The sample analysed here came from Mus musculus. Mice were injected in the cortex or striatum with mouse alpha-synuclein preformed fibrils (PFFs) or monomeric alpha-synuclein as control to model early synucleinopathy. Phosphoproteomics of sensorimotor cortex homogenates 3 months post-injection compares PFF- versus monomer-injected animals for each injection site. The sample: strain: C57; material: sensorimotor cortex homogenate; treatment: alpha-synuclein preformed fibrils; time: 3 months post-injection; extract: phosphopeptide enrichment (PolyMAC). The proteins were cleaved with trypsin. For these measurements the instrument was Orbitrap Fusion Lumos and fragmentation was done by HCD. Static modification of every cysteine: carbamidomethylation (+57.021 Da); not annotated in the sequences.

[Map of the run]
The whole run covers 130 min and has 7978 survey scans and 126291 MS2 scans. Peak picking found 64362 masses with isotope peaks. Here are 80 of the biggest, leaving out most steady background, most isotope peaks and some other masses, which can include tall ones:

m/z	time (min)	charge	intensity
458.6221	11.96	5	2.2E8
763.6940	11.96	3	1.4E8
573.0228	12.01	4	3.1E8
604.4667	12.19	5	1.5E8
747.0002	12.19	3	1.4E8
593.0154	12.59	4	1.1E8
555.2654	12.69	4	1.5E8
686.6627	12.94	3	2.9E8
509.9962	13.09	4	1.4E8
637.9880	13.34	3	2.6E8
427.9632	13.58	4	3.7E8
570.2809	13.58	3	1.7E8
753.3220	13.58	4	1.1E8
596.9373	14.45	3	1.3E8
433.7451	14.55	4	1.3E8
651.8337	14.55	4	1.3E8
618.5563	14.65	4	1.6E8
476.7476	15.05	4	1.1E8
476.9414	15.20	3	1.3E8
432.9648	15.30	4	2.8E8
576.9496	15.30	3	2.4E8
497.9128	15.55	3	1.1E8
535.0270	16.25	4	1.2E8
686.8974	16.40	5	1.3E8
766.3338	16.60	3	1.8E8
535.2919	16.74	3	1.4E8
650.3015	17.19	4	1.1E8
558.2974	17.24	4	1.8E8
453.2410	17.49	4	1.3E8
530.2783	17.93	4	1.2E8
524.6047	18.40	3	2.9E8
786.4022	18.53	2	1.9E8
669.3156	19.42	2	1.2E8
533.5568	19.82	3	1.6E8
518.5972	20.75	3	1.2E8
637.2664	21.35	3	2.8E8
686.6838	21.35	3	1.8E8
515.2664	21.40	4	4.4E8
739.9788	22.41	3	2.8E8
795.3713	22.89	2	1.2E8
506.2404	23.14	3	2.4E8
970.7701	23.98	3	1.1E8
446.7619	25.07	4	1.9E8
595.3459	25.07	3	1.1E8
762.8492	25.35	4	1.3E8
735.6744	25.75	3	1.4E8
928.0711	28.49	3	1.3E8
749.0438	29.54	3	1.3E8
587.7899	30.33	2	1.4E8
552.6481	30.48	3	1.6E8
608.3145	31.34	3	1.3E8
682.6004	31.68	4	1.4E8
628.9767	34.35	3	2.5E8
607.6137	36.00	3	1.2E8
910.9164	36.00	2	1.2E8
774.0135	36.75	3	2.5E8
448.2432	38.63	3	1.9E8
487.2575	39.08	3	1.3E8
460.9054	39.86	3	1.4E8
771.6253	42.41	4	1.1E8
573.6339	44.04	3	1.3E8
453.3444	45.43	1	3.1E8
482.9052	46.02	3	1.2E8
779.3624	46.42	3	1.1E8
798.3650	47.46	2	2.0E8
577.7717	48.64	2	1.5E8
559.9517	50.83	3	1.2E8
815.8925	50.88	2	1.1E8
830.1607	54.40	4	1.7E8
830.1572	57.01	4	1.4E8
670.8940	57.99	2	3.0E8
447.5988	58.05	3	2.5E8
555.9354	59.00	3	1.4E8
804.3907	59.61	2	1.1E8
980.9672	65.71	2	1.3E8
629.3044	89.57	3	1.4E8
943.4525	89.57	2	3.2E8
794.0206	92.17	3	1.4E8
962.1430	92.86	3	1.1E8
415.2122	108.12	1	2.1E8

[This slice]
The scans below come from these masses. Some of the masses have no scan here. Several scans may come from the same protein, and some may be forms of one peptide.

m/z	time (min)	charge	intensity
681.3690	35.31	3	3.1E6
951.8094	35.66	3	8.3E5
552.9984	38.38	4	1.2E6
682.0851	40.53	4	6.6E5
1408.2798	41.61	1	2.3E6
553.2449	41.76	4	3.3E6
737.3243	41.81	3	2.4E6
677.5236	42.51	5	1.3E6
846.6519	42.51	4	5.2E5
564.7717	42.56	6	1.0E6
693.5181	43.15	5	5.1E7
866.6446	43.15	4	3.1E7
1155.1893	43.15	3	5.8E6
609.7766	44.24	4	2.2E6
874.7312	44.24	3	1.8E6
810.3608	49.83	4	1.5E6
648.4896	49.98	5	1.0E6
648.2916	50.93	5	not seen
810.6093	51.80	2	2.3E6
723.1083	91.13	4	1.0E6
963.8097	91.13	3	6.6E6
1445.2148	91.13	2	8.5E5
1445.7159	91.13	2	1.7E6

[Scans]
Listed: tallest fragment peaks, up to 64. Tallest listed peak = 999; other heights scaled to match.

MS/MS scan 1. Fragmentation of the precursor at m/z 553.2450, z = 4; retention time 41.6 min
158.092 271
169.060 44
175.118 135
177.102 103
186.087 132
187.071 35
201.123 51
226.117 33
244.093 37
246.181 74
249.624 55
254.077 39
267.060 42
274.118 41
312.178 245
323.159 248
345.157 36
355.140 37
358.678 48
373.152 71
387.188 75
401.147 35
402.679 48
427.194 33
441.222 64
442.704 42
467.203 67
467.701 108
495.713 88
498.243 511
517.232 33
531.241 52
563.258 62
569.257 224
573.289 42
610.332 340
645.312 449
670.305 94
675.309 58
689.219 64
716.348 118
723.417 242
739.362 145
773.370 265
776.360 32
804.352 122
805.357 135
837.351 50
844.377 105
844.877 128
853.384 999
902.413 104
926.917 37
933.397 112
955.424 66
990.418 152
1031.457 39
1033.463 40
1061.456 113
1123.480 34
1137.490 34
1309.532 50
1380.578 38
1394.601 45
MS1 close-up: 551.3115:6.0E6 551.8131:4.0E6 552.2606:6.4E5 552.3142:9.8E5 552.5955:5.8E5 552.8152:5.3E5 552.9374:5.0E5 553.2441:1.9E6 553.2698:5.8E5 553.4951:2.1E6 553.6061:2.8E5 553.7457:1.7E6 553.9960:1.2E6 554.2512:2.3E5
Peptide candidates: {"NAN[Deamidated]GFPYREEEEGAFGEHR": 0.90, "N[Deamidated]ANGFPYREEEEGAFGEHR": 0.10}
The fragments leave the site open.
Peaks accounted for, assuming the first: a2 158.092 | b2-NH3 169.060 | y1 175.118 | b2 186.087 | internal-AN[Deamidated] 187.071 | internal-AN[Deamidated]G 244.093 | y4++ 249.624 | y2 312.178 | y5++ 323.159 | y6++ 358.678 | y7++ 387.188 | y3 441.222 | y8-H2O++ 442.704 | y4 498.243 | y14+++ 569.257 | y5 645.312 | internal-PYREE 675.309 | y6 716.348 | y7 773.370 | internal-PYREEE 804.352 | y14-H2O++ 844.377 | y14-NH3++ 844.877 | y14++ 853.384 | y8 902.413 | y15++ 926.917 | y16++ 955.424 | y9 1031.457

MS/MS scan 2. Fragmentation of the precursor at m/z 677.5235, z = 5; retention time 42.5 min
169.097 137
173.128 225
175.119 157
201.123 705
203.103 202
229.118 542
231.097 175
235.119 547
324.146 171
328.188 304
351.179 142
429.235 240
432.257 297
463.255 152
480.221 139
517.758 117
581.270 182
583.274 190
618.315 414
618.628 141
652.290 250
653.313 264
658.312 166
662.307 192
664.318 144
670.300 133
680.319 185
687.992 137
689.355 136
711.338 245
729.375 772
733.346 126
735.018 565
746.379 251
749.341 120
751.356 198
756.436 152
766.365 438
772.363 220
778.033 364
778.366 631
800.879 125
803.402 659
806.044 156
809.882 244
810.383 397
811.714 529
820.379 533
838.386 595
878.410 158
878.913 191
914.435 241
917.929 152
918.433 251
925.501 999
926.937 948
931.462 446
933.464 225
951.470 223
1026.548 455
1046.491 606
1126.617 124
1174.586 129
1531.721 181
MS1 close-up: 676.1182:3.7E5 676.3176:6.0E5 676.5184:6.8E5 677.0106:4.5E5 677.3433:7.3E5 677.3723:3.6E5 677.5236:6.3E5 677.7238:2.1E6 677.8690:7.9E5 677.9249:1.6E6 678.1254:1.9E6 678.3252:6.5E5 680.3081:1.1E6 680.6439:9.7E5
Peptide candidates: {"APHWTSASLTEAAAHPHSPEMKDQGGAGEGLSR": 0.99}
Peaks accounted for: b2 169.097 | internal-SL-CO 173.128 | y1 175.119 | internal-SL 201.123 | internal-TE-CO 203.103 | internal-TE 231.097 | internal-PH 235.119 | internal-HW 324.146 | internal-AAAH 351.179 | y4 432.257 | b10-H2O++ 517.758 | y6 618.315 | y13++ 653.313 | b6 680.319 | y7 689.355 | y21+++ 711.338 | b7-H2O 733.346 | y22+++ 735.018 | y8 746.379 | b7 751.356 | b15++ 766.365 | y23+++ 778.033 | y23+++ isotope 778.366 | y16-H2O++ 800.879 | y9 803.402 | y16++ 809.882 | y16++ isotope 810.383 | y24+++ 811.714 | b8-H2O 820.379 | b8 838.386 | y17++ 878.410 | y17++ isotope 878.913 | y10-NH3 914.435 | b18-H2O++ 917.929 | y18-NH3++ 918.433 | b18++ 926.937 | y10 931.462 | b9-H2O 933.464 | b9 951.470 | y11 1046.491 | y12 1174.586 | b15 1531.721
Likely interfering peptide: DIVTPVPQEEVK (2+), giving b2 229.118 | b3 328.188 | b4 429.235 | y6 729.375 | y8 925.501 | y9 1026.548

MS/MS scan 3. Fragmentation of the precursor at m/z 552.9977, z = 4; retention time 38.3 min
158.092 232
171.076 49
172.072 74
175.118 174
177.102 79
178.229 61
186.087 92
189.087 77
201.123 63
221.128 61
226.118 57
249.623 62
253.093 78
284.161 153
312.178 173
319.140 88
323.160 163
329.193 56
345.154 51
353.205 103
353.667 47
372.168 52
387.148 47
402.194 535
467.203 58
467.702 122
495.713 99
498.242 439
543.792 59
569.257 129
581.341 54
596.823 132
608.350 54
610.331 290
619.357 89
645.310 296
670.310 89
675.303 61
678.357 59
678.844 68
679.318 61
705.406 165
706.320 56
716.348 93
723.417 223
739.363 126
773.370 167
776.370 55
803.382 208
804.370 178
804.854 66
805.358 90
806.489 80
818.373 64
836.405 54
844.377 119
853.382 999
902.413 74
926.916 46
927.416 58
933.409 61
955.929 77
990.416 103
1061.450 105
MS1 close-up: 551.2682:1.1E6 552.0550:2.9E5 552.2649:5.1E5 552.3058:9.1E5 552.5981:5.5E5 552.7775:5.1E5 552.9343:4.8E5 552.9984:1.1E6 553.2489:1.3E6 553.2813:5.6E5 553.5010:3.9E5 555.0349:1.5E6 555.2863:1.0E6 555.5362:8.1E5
Relative to scan 1, the neutral mass is about 0.99 Da lighter. Shared peaks include that scan's y5, y5++, y6, y7, y8, y14++, y14+++ and y15++.
Peptide candidates: {"NANGFPYREEEEGAFGEHR": 0.99}
Peaks accounted for: a2 158.092 | internal-NG 172.072 | y1 175.118 | b2 186.087 | y4++ 249.623 | y2 312.178 | internal-NGF 319.140 | y5++ 323.160 | internal-EEGA 387.148 | y4 498.242 | y14+++ 569.257 | y5 645.310 | y17+++ 675.303 | y6 716.348 | y7 773.370 | y13++ 804.854 | y13++ isotope 805.358 | y14-H2O++ 844.377 | y14++ 853.382 | y8 902.413 | y15++ 926.916 | y15++ isotope 927.416

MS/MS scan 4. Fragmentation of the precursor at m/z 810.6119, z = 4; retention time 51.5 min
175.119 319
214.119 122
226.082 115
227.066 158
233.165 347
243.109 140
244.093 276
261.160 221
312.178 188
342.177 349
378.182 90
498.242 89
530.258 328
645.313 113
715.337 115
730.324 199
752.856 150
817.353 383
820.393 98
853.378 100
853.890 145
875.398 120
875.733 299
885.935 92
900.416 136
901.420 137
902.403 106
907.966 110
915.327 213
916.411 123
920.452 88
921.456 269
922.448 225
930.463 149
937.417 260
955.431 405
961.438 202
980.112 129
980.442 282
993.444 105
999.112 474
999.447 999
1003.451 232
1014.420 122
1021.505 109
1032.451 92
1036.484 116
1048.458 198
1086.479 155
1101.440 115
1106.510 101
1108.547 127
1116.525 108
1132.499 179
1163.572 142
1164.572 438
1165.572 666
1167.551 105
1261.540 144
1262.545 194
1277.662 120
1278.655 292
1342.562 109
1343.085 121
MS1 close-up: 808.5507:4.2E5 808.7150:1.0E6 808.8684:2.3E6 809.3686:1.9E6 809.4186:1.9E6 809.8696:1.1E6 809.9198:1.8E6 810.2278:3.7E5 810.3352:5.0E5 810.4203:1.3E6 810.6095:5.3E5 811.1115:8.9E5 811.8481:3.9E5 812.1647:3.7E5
Peptide candidates: {"DQGGAGEGLSRNAN[Deamidated]GFPYREEEEGAFGEHR at M+2": 0.85, "none of these": 0.15}
Peaks accounted for: y1 175.119 | b2-H2O 226.082 | b2-NH3 227.066 | b2 244.093 | y2 312.178 | y7-H2O++ 378.182 | y4 498.242 | y5 645.313 | y14++ 853.378 | y8 902.403 | y16++ 955.431 | y9-NH3 1014.420 | y18++ 1048.458 | b24++ 1261.540

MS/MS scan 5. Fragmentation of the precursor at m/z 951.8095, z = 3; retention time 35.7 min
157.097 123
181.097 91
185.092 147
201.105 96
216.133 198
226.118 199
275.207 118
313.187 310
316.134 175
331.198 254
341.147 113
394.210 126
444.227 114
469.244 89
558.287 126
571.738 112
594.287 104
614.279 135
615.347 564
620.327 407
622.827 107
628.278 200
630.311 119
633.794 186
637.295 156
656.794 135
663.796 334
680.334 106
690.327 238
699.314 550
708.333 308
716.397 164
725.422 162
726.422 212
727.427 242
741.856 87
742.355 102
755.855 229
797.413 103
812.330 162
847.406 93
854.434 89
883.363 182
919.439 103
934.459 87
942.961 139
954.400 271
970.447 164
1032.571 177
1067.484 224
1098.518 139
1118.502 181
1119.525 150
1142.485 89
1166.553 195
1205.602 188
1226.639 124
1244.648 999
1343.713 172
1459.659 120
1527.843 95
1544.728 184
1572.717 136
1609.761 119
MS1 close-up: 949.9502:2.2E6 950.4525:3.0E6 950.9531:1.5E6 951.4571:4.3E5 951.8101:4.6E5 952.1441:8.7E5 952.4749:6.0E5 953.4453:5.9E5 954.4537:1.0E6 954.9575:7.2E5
Peptide candidates: {"MPSKPGEDFEHAALVPDTSKTPQDKK": 0.90}
Peaks accounted for: a2 201.105 | y2 275.207 | internal-PSK 313.187 | b3 316.134 | internal-PQD 341.147 | b4 444.227 | internal-PQDK 469.244 | y5 615.347 | y11++ 622.827 | b11++ 628.278 | internal-PDTSKT 630.311 | b12++ 663.796 | b13++ 699.314 | y6 716.397 | b14++ 755.855 | y9 1032.571 | b10 1118.502 | y22++ 1205.602 | y11-H2O 1226.639 | y11 1244.648 | y12 1343.713 | y14 1527.843 | b15 1609.761

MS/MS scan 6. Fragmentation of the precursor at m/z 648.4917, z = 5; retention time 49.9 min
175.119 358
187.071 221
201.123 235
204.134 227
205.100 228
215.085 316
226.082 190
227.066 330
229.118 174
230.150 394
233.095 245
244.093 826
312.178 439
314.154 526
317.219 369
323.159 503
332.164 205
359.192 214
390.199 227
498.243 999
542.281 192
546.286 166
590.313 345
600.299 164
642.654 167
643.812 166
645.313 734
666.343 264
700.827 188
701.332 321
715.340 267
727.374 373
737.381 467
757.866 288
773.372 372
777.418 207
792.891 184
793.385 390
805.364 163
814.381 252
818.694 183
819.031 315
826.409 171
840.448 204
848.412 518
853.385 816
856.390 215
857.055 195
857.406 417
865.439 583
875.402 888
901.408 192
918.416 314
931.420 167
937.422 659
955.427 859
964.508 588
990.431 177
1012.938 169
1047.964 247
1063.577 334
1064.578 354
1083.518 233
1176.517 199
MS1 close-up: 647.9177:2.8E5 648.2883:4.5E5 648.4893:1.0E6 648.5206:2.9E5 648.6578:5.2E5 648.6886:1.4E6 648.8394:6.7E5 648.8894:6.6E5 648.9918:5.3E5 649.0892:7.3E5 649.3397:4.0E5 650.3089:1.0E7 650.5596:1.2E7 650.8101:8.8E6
Peptide candidates: {"DQGGAGEGLSRNAN[Deamidated]GFPYREEEEGAFGEHR at M+1": 0.85, "DQGGAGEGLSRN[Deamidated]ANGFPYREEEEGAFGEHR at M+1": 0.05}
Peaks accounted for, assuming the first: y1 175.119 | b2-H2O 226.082 | b2-NH3 227.066 | b2 244.093 | y2 312.178 | y5-H2O++ 314.154 | y5++ 323.159 | y4 498.243 | y5 645.313 | y7 773.372 | y14++ 853.385 | y16++ 955.427 | y17++ 1012.938

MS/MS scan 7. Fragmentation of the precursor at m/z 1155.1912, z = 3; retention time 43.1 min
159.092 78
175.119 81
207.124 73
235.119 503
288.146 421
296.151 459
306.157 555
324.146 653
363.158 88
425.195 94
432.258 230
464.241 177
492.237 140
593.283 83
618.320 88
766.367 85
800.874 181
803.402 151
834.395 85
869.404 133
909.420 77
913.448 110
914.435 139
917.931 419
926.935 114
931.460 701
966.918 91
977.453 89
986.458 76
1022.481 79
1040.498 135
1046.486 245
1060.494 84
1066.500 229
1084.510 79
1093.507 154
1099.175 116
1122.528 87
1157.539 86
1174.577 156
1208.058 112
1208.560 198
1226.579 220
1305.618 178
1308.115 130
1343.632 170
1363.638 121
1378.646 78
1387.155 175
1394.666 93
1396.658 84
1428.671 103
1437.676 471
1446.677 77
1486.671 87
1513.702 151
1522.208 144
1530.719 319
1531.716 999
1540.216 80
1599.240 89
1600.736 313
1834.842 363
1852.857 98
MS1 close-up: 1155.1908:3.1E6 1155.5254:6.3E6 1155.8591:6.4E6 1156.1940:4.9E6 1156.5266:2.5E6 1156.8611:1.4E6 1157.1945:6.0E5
Compared with scan 2, the neutral mass is about 79.97 Da heavier. The peaks in common include that scan's b15++, y1, y4, y6, y9, y10, y11 and y12. Moved by the same mass, divided by the ion's charge: that scan's b18++ to 966.918.
Peptide candidates: {"APHWTSASLTEAAAHPHS[Phospho]PEMKDQGGAGEGLSR": 0.99}
Peaks accounted for: W immonium 159.092 | y1 175.119 | internal-PH-CO 207.124 | internal-PH 235.119 | b3-H2O 288.146 | internal-HW-CO 296.151 | b3 306.157 | internal-HW 324.146 | internal-HWT 425.195 | y4 432.258 | a4 464.241 | b4 492.237 | b5 593.283 | y6 618.320 | b15++ 766.367 | y16-H3PO4++ 800.874 | y9 803.402 | y17-H3PO4++ 869.404 | y10-H2O 913.448 | y10-NH3 914.435 | b18-H3PO4++ 917.931 | y10 931.460 | b18++ 966.918 | y19-H3PO4++ 986.458 | y11 1046.486 | prec-H3PO4+++ 1122.528 | y12-NH3 1157.539 | y12 1174.577 | y24-H3PO4++ 1208.058 | y24-H3PO4++ isotope 1208.560 | y13 1305.618 | y26-H3PO4++ 1308.115 | y27-H3PO4++ 1343.632 | y28-H3PO4++ 1387.155 | b14 1394.666 | y29-H3PO4++ 1437.676 | y29++ 1486.671 | b15-H2O 1513.702 | y30-H3PO4++ 1530.719 | b15 1531.716 | y31-H3PO4++ 1599.240 | y16-H3PO4 1600.736 | b18-H3PO4 1834.842

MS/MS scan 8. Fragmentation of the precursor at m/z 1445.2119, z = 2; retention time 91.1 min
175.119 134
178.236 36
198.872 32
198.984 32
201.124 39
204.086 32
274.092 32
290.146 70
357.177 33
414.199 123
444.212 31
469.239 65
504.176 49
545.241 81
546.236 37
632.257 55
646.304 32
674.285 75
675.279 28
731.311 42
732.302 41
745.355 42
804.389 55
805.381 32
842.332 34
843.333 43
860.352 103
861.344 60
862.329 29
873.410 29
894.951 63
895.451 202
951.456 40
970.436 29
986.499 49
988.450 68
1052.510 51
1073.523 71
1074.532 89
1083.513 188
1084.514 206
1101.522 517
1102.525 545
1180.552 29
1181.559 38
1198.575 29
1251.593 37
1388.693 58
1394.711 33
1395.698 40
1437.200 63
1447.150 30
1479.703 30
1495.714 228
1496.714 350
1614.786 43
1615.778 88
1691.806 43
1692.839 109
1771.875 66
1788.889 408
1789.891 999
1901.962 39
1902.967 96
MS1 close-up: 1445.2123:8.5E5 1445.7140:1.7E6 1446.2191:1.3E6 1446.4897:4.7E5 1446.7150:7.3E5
Peptide candidates: {"DLQGMEGEKLPPVPFAQTFGTNLEDR": 0.99}
Peaks accounted for: y1 175.119 | a2 201.124 | y2 290.146 | b3 357.177 | b4 414.199 | internal-EGEK 444.212 | b5 545.241 | y5 646.304 | b6 674.285 | b7 731.311 | y7 804.389 | b8-H2O 842.332 | b8-NH3 843.333 | b8 860.352 | y16++ 894.951 | y8 951.456 | b9-H2O 970.436 | b9 988.450 | y9 1052.510 | a10 1073.523 | a10 isotope 1074.532 | b10-H2O 1083.513 | b10-NH3 1084.514 | b10 1101.522 | b10 isotope 1102.525 | y10 1180.552 | b11-NH3 1181.559 | b11 1198.575 | y11 1251.593 | b13 1394.711 | y13 1495.714 | y13 isotope 1496.714 | y15 1691.806 | b16-NH3 1692.839 | y16-NH3 1771.875 | y16 1788.889 | y17 1901.962

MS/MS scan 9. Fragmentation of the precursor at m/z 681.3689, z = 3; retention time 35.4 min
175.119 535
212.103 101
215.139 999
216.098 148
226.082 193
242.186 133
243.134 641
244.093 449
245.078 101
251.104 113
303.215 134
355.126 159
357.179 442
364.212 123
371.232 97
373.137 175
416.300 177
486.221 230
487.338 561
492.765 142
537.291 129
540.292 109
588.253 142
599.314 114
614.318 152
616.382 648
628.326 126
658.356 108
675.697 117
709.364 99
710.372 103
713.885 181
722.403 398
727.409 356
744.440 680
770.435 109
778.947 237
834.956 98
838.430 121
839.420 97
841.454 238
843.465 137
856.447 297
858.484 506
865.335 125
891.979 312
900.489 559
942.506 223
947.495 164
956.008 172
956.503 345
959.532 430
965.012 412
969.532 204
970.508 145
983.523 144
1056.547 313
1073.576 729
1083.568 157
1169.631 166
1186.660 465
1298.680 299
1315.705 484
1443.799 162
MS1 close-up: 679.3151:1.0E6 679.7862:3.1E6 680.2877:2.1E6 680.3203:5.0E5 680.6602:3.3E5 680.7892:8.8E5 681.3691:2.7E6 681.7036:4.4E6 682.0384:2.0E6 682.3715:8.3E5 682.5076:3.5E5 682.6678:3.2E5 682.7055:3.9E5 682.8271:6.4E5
Peptide candidates: {"IENELKEINTNQEALKR": 0.99}
Peaks accounted for: y1 175.119 | a2 215.139 | internal-NT 216.098 | internal-EN-H2O 226.082 | internal-LK 242.186 | b2 243.134 | internal-EN 244.093 | y2 303.215 | internal-ENE-H2O 355.126 | b3 357.179 | y6-NH3++ 364.212 | internal-ELK 371.232 | internal-ENE 373.137 | y3 416.300 | b4 486.221 | y4 487.338 | y9++ 537.291 | y5 616.382 | y11++ 658.356 | prec-NH3+++ 675.697 | b6-NH3 710.372 | y12-NH3++ 713.885 | y12++ 722.403 | b6 727.409 | y6 744.440 | y13-NH3++ 770.435 | y13++ 778.947 | y14-NH3++ 834.956 | b7-H2O 838.430 | b7-NH3 839.420 | y7-NH3 841.454 | y14++ 843.465 | b7 856.447 | y7 858.484 | y15-NH3++ 891.979 | y15++ 900.489 | y8-NH3 942.506 | y16-H2O++ 956.008 | y16-NH3++ 956.503 | y8 959.532 | y16++ 965.012 | b8 969.532 | y9-NH3 1056.547 | y9 1073.576 | b9 1083.568 | y10-NH3 1169.631 | y10 1186.660 | y11 1315.705 | y12 1443.799

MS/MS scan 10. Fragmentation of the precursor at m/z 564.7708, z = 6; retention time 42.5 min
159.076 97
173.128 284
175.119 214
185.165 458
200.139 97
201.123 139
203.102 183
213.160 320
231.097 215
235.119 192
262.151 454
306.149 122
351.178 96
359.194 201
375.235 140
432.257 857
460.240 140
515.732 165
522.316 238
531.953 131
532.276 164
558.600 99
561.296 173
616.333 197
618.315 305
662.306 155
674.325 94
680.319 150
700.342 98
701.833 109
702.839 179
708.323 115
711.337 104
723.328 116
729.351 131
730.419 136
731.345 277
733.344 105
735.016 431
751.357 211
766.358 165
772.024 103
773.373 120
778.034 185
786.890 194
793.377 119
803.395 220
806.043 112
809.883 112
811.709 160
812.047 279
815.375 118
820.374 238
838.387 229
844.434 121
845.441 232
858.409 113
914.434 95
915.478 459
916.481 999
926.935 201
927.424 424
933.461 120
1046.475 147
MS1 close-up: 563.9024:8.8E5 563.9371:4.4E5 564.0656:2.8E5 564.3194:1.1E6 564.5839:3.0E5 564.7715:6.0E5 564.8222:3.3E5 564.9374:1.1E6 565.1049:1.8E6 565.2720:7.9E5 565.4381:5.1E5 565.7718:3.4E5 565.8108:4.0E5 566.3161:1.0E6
Same neutral mass as scan 2, at another charge and at about the same time. Shared peaks include scan 2's y6, y9, y11, y16++, y21+++, y22+++, y23+++ and y24+++.
Peptide candidates: {"APHWTSASLTEAAAHPHSPEMKDQGGAGEGLSR": 0.99}
Peaks accounted for: y1 175.119 | y2 262.151 | internal-AAAH 351.178 | y3 375.235 | y4 432.257 | y5 561.296 | y6 618.315 | b6-H2O 662.306 | b6 680.319 | y21+++ 711.337 | y8-NH3 729.351 | b7-H2O 733.344 | y22+++ 735.016 | b7 751.357 | b15++ 766.358 | y23+++ 778.034 | y9 803.395 | y16++ 809.883 | y24+++ 811.709 | y24+++ isotope 812.047 | b8-H2O 820.374 | b8 838.387 | y10-NH3 914.434 | b18++ 926.935 | b9-H2O 933.461 | y11 1046.475
Likely interfering peptide: VLADLGVTPDK (2+), giving b2 213.160 | y3 359.194 | y4 460.240 | y6 616.333 | y9 915.478

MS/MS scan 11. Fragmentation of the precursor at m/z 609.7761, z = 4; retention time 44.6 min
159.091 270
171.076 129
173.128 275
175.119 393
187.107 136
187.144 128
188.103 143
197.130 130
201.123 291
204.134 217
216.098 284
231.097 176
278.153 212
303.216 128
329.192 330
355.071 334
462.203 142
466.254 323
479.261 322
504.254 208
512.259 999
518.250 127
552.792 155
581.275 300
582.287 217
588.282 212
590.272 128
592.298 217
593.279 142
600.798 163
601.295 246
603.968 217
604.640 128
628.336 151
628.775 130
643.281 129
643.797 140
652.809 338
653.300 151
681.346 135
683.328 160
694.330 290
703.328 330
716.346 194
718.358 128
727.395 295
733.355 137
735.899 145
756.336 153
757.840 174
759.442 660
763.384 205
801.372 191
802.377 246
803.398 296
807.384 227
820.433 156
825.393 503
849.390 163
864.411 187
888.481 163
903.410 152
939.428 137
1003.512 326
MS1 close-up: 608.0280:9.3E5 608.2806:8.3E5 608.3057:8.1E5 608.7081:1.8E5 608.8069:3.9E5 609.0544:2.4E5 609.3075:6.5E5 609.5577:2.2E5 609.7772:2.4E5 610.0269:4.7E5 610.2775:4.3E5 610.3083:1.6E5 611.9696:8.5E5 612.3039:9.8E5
Peptide candidates: {"APHWTS[Phospho]ASLTEAAAHPHSPEMK": 0.50, "APHWTSAS[Phospho]LTEAAAHPHSPEMK": 0.25, "APHWT[Phospho]SASLTEAAAHPHSPEMK": 0.10, "none of these": 0.15}
The fragments leave the site open.
Peaks accounted for, assuming the first: W immonium 159.091 | y2 278.153 | y4 504.254 | b11-H3PO4++ 582.287 | y11++ 588.282 | b5 593.279 | y12-H2O++ 643.797 | y12++ 652.809 | y13-H2O++ 694.330 | y13++ 703.328 | b7-H3PO4 733.355 | y15++ 803.398 | y7-H2O 807.384 | y7 825.393

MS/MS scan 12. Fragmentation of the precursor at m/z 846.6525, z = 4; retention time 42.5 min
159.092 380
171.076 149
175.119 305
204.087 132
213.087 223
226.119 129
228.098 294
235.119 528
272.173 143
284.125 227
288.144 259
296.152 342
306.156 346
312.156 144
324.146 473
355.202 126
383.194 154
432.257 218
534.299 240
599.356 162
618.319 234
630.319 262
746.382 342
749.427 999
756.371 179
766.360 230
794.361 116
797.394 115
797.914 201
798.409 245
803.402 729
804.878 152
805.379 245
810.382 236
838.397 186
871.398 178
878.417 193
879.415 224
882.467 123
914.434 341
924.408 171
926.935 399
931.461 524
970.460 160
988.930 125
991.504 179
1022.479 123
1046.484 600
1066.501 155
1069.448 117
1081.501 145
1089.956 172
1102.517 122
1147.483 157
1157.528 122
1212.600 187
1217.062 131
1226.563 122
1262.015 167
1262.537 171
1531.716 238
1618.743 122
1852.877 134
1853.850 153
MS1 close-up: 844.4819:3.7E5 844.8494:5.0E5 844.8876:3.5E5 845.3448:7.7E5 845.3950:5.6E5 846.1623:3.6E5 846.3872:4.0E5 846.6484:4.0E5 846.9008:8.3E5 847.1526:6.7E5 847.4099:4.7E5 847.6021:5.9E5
The same neutral mass as scan 2, at another charge and at about the same time. The peaks in common include that scan's y1, y4, y6, y8, y9, y10, y11 and y17++.
Peptide candidates: {"APHWTSASLTEAAAHPHSPEMKDQGGAGEGLSR": 0.90}
Peaks accounted for: W immonium 159.092 | y1 175.119 | internal-PH 235.119 | b3-H2O 288.144 | internal-HW-CO 296.152 | b3 306.156 | internal-HW 324.146 | y4 432.257 | y6 618.319 | y8 746.382 | b15++ 766.360 | y9 803.402 | b8 838.397 | y17++ 878.417 | y10-NH3 914.434 | b18++ 926.935 | y10 931.461 | y20-NH3++ 1022.479 | y11 1046.484 | y21++ 1066.501 | y23-H2O++ 1157.528 | y24++ 1217.062 | b15 1531.716 | y16 1618.743 | b18 1852.877

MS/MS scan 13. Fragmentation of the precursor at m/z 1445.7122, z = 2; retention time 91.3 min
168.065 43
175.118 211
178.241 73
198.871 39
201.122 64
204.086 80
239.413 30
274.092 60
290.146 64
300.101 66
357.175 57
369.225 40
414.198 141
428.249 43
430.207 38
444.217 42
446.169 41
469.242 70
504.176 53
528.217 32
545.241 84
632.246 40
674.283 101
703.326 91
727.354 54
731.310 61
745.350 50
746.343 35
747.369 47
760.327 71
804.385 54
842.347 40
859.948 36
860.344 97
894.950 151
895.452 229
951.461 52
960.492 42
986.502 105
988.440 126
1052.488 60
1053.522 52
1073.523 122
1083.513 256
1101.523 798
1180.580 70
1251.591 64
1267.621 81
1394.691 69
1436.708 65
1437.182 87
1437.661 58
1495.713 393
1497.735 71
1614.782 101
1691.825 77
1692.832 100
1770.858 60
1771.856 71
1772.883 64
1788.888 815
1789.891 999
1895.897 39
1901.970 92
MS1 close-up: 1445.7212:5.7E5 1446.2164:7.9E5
Peptide candidates: {"DLQGMEGEKLPPVPFAQTFGTNLEDR at M+1": 0.99}
Peaks accounted for: y1 175.118 | a2 201.122 | y2 290.146 | b3 357.175 | b4 414.198 | internal-GEKL 428.249 | internal-QGME 446.169 | b5-NH3 528.217 | b5 545.241 | b6 674.283 | b7 731.310 | y6 747.369 | y7 804.385 | b8-H2O 842.347 | b8 860.344 | y16++ 894.950 | y16++ isotope 895.452 | y8 951.461 | b9 988.440 | y9 1052.488 | a10 1073.523 | b10-H2O 1083.513 | b10 1101.523 | y11 1251.591 | b13 1394.691 | prec-NH3++ 1436.708 | y13 1495.713 | y15 1691.825 | b16-NH3 1692.832 | y16-H2O 1770.858 | y16-NH3 1771.856 | y16 1788.888 | y16 isotope 1789.891 | y17 1901.970

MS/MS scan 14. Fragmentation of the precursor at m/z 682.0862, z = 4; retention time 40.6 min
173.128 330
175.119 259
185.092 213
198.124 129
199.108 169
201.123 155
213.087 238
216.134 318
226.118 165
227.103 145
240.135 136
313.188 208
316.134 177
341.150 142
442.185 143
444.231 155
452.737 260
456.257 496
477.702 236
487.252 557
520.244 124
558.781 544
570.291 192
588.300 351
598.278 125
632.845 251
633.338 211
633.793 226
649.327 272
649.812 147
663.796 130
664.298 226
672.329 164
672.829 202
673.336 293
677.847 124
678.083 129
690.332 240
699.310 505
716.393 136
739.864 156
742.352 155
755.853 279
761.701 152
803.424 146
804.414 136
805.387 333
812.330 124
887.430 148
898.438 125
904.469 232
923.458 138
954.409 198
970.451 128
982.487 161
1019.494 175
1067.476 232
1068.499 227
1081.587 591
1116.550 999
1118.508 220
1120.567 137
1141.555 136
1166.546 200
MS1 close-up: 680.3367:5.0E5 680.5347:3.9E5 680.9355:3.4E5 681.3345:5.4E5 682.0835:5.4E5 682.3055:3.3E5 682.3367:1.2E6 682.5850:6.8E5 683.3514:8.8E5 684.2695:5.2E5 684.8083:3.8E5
Against scan 5, the neutral mass is about 128.09 Da lighter. Recurring here: scan 5's b3, b4, b12++, b13++ and b14++. Moved by the same mass, divided by the ion's charge: that scan's y5 to 487.252 (y4 here), y6 to 588.300 (y5 here), y9 to 904.469 (y8 here), y11 to 1116.550 (y10 here), y11++ to 558.781 (y10++ here).
Peptide candidates: {"MPSKPGEDFEHAALVPDTSKTPQDK": 0.99}
Peaks accounted for: internal-PSK 313.188 | b3 316.134 | b4 444.231 | y8++ 452.737 | y4 487.252 | y10++ 558.781 | y5-H2O 570.291 | y5 588.300 | y24++++ 649.327 | b12++ 663.796 | b13++ 699.310 | y6 716.393 | b14++ 755.853 | y7 803.424 | y15++ 804.414 | b15++ 805.387 | y8-NH3 887.430 | y8 904.469 | y9 1019.494 | y10 1116.550 | y21++ 1141.555

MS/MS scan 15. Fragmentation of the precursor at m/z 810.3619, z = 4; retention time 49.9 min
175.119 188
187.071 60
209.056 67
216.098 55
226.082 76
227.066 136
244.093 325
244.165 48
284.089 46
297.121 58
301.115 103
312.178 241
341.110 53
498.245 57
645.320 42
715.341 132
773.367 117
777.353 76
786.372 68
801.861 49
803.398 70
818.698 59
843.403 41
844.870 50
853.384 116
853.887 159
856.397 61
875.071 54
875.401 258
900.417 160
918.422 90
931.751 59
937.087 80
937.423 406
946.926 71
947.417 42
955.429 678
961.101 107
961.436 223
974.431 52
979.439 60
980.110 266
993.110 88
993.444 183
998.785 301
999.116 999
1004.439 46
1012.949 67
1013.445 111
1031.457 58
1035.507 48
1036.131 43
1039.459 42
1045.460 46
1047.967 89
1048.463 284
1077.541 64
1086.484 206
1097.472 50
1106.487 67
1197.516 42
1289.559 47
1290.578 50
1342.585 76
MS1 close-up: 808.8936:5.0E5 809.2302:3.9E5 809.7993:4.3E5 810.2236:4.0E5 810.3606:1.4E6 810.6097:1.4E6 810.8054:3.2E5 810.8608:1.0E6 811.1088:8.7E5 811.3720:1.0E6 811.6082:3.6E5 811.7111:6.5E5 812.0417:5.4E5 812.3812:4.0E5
Peptide candidates: {"DQGGAGEGLSRNAN[Deamidated]GFPYREEEEGAFGEHR at M+1": 0.85, "none of these": 0.15}
Peaks accounted for: y1 175.119 | internal-GE 187.071 | a2 216.098 | b2-H2O 226.082 | b2-NH3 227.066 | b2 244.093 | b3-NH3 284.089 | b3 301.115 | y2 312.178 | b4-NH3 341.110 | y4 498.245 | y5 645.320 | y7 773.367 | y14-NH3++ 844.870 | y14++ 853.384 | y14++ isotope 853.887 | y23+++ 875.071 | y23+++ isotope 875.401 | y25+++ 937.087 | y25+++ isotope 937.423 | y16-NH3++ 946.926 | y16++ 955.429 | y28+++ 998.785 | y28+++ isotope 999.116 | y17-NH3++ 1004.439 | y17++ 1012.949 | y9-H2O 1013.445 | y9 1031.457 | b20++ 1039.459 | y18++ 1048.463 | y11 1289.559

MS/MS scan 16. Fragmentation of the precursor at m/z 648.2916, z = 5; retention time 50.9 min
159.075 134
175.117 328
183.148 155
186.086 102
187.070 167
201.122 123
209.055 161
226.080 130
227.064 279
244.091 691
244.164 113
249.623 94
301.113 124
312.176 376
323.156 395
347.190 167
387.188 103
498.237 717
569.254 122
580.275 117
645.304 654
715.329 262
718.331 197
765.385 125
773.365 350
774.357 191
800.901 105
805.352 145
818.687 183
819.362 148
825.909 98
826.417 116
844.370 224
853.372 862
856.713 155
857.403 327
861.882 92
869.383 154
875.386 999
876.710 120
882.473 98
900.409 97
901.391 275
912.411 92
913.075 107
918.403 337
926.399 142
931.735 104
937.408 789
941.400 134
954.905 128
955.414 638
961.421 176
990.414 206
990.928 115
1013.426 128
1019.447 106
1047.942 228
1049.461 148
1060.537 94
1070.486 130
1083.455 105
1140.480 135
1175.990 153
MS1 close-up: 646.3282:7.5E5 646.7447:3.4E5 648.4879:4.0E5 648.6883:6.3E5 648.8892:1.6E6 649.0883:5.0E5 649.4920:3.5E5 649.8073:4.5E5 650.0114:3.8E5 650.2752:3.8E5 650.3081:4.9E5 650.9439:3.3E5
Against scan 1, this peptide measures about 1027.47 Da heavier. The peaks in common include that scan's y4++, y5, y5++, y7, y7++, y14++, y14+++ and y16++.
Peptide candidates: {"DQGGAGEGLSRNAN[Deamidated]GFPYREEEEGAFGEHR": 0.70, "DQGGAGEGLSRN[Deamidated]ANGFPYREEEEGAFGEHR": 0.15, "none of these": 0.15}
Peaks accounted for, assuming the first: internal-GE-CO 159.075 | y1 175.117 | internal-QG 186.086 | internal-GE 187.070 | internal-LS 201.122 | b2-H2O 226.080 | b2-NH3 227.064 | b2 244.091 | y4++ 249.623 | b3 301.113 | y2 312.176 | y5++ 323.156 | y7++ 387.188 | y4 498.237 | y14+++ 569.254 | y5 645.304 | y7 773.365 | y14-H2O++ 844.370 | y14++ 853.372 | y15-NH3++ 918.403 | y16++ 955.414 | y9-H2O 1013.426

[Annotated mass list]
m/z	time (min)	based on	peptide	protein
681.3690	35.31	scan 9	IENELKEINTNQEALKR	Atp6v0a1
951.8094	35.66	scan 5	MPSKPGEDFEHAALVPDTSKTPQDKK	Map2
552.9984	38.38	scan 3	NANGFPYREEEEGAFGEHR	Map2
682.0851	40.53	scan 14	MPSKPGEDFEHAALVPDTSKTPQDK	Map2
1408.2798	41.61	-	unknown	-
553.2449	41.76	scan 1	NAN[Deamidated]GFPYREEEEGAFGEHR (site uncertain)	Map2
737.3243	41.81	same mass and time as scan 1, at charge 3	NAN[Deamidated]GFPYREEEEGAFGEHR (site uncertain)	Map2
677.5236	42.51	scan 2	APHWTSASLTEAAAHPHSPEMKDQGGAGEGLSR	Map2
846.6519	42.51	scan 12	APHWTSASLTEAAAHPHSPEMKDQGGAGEGLSR	Map2
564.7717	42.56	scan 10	APHWTSASLTEAAAHPHSPEMKDQGGAGEGLSR	Map2
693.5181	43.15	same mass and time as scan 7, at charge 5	APHWTSASLTEAAAHPHS[Phospho]PEMKDQGGAGEGLSR	Map2
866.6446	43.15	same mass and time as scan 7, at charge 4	APHWTSASLTEAAAHPHS[Phospho]PEMKDQGGAGEGLSR	Map2
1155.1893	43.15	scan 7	APHWTSASLTEAAAHPHS[Phospho]PEMKDQGGAGEGLSR	Map2
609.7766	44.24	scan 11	APHWTS[Phospho]ASLTEAAAHPHSPEMK (site uncertain)	Map2
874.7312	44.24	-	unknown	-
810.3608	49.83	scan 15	DQGGAGEGLSRNAN[Deamidated]GFPYREEEEGAFGEHR at M+1	Map2
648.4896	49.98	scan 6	DQGGAGEGLSRNAN[Deamidated]GFPYREEEEGAFGEHR at M+1	Map2
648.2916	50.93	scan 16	DQGGAGEGLSRNAN[Deamidated]GFPYREEEEGAFGEHR (uncertain)	Map2
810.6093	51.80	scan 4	DQGGAGEGLSRNAN[Deamidated]GFPYREEEEGAFGEHR at M+2	Map2
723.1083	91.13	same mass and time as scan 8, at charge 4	DLQGMEGEKLPPVPFAQTFGTNLEDR	Map2
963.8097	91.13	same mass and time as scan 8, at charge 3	DLQGMEGEKLPPVPFAQTFGTNLEDR	Map2
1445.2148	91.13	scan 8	DLQGMEGEKLPPVPFAQTFGTNLEDR	Map2
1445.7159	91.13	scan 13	DLQGMEGEKLPPVPFAQTFGTNLEDR at M+1	Map2

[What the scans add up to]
- Scans 1, 2, 3, 4, 5, 6, 7, 8, 10, 11, 12, 13, 14, 15 and 16: 7 peptides of Microtubule-associated protein 2 (Map2, P20357). These scans cover residues 11-62 and 184-235 of its 1828 residues.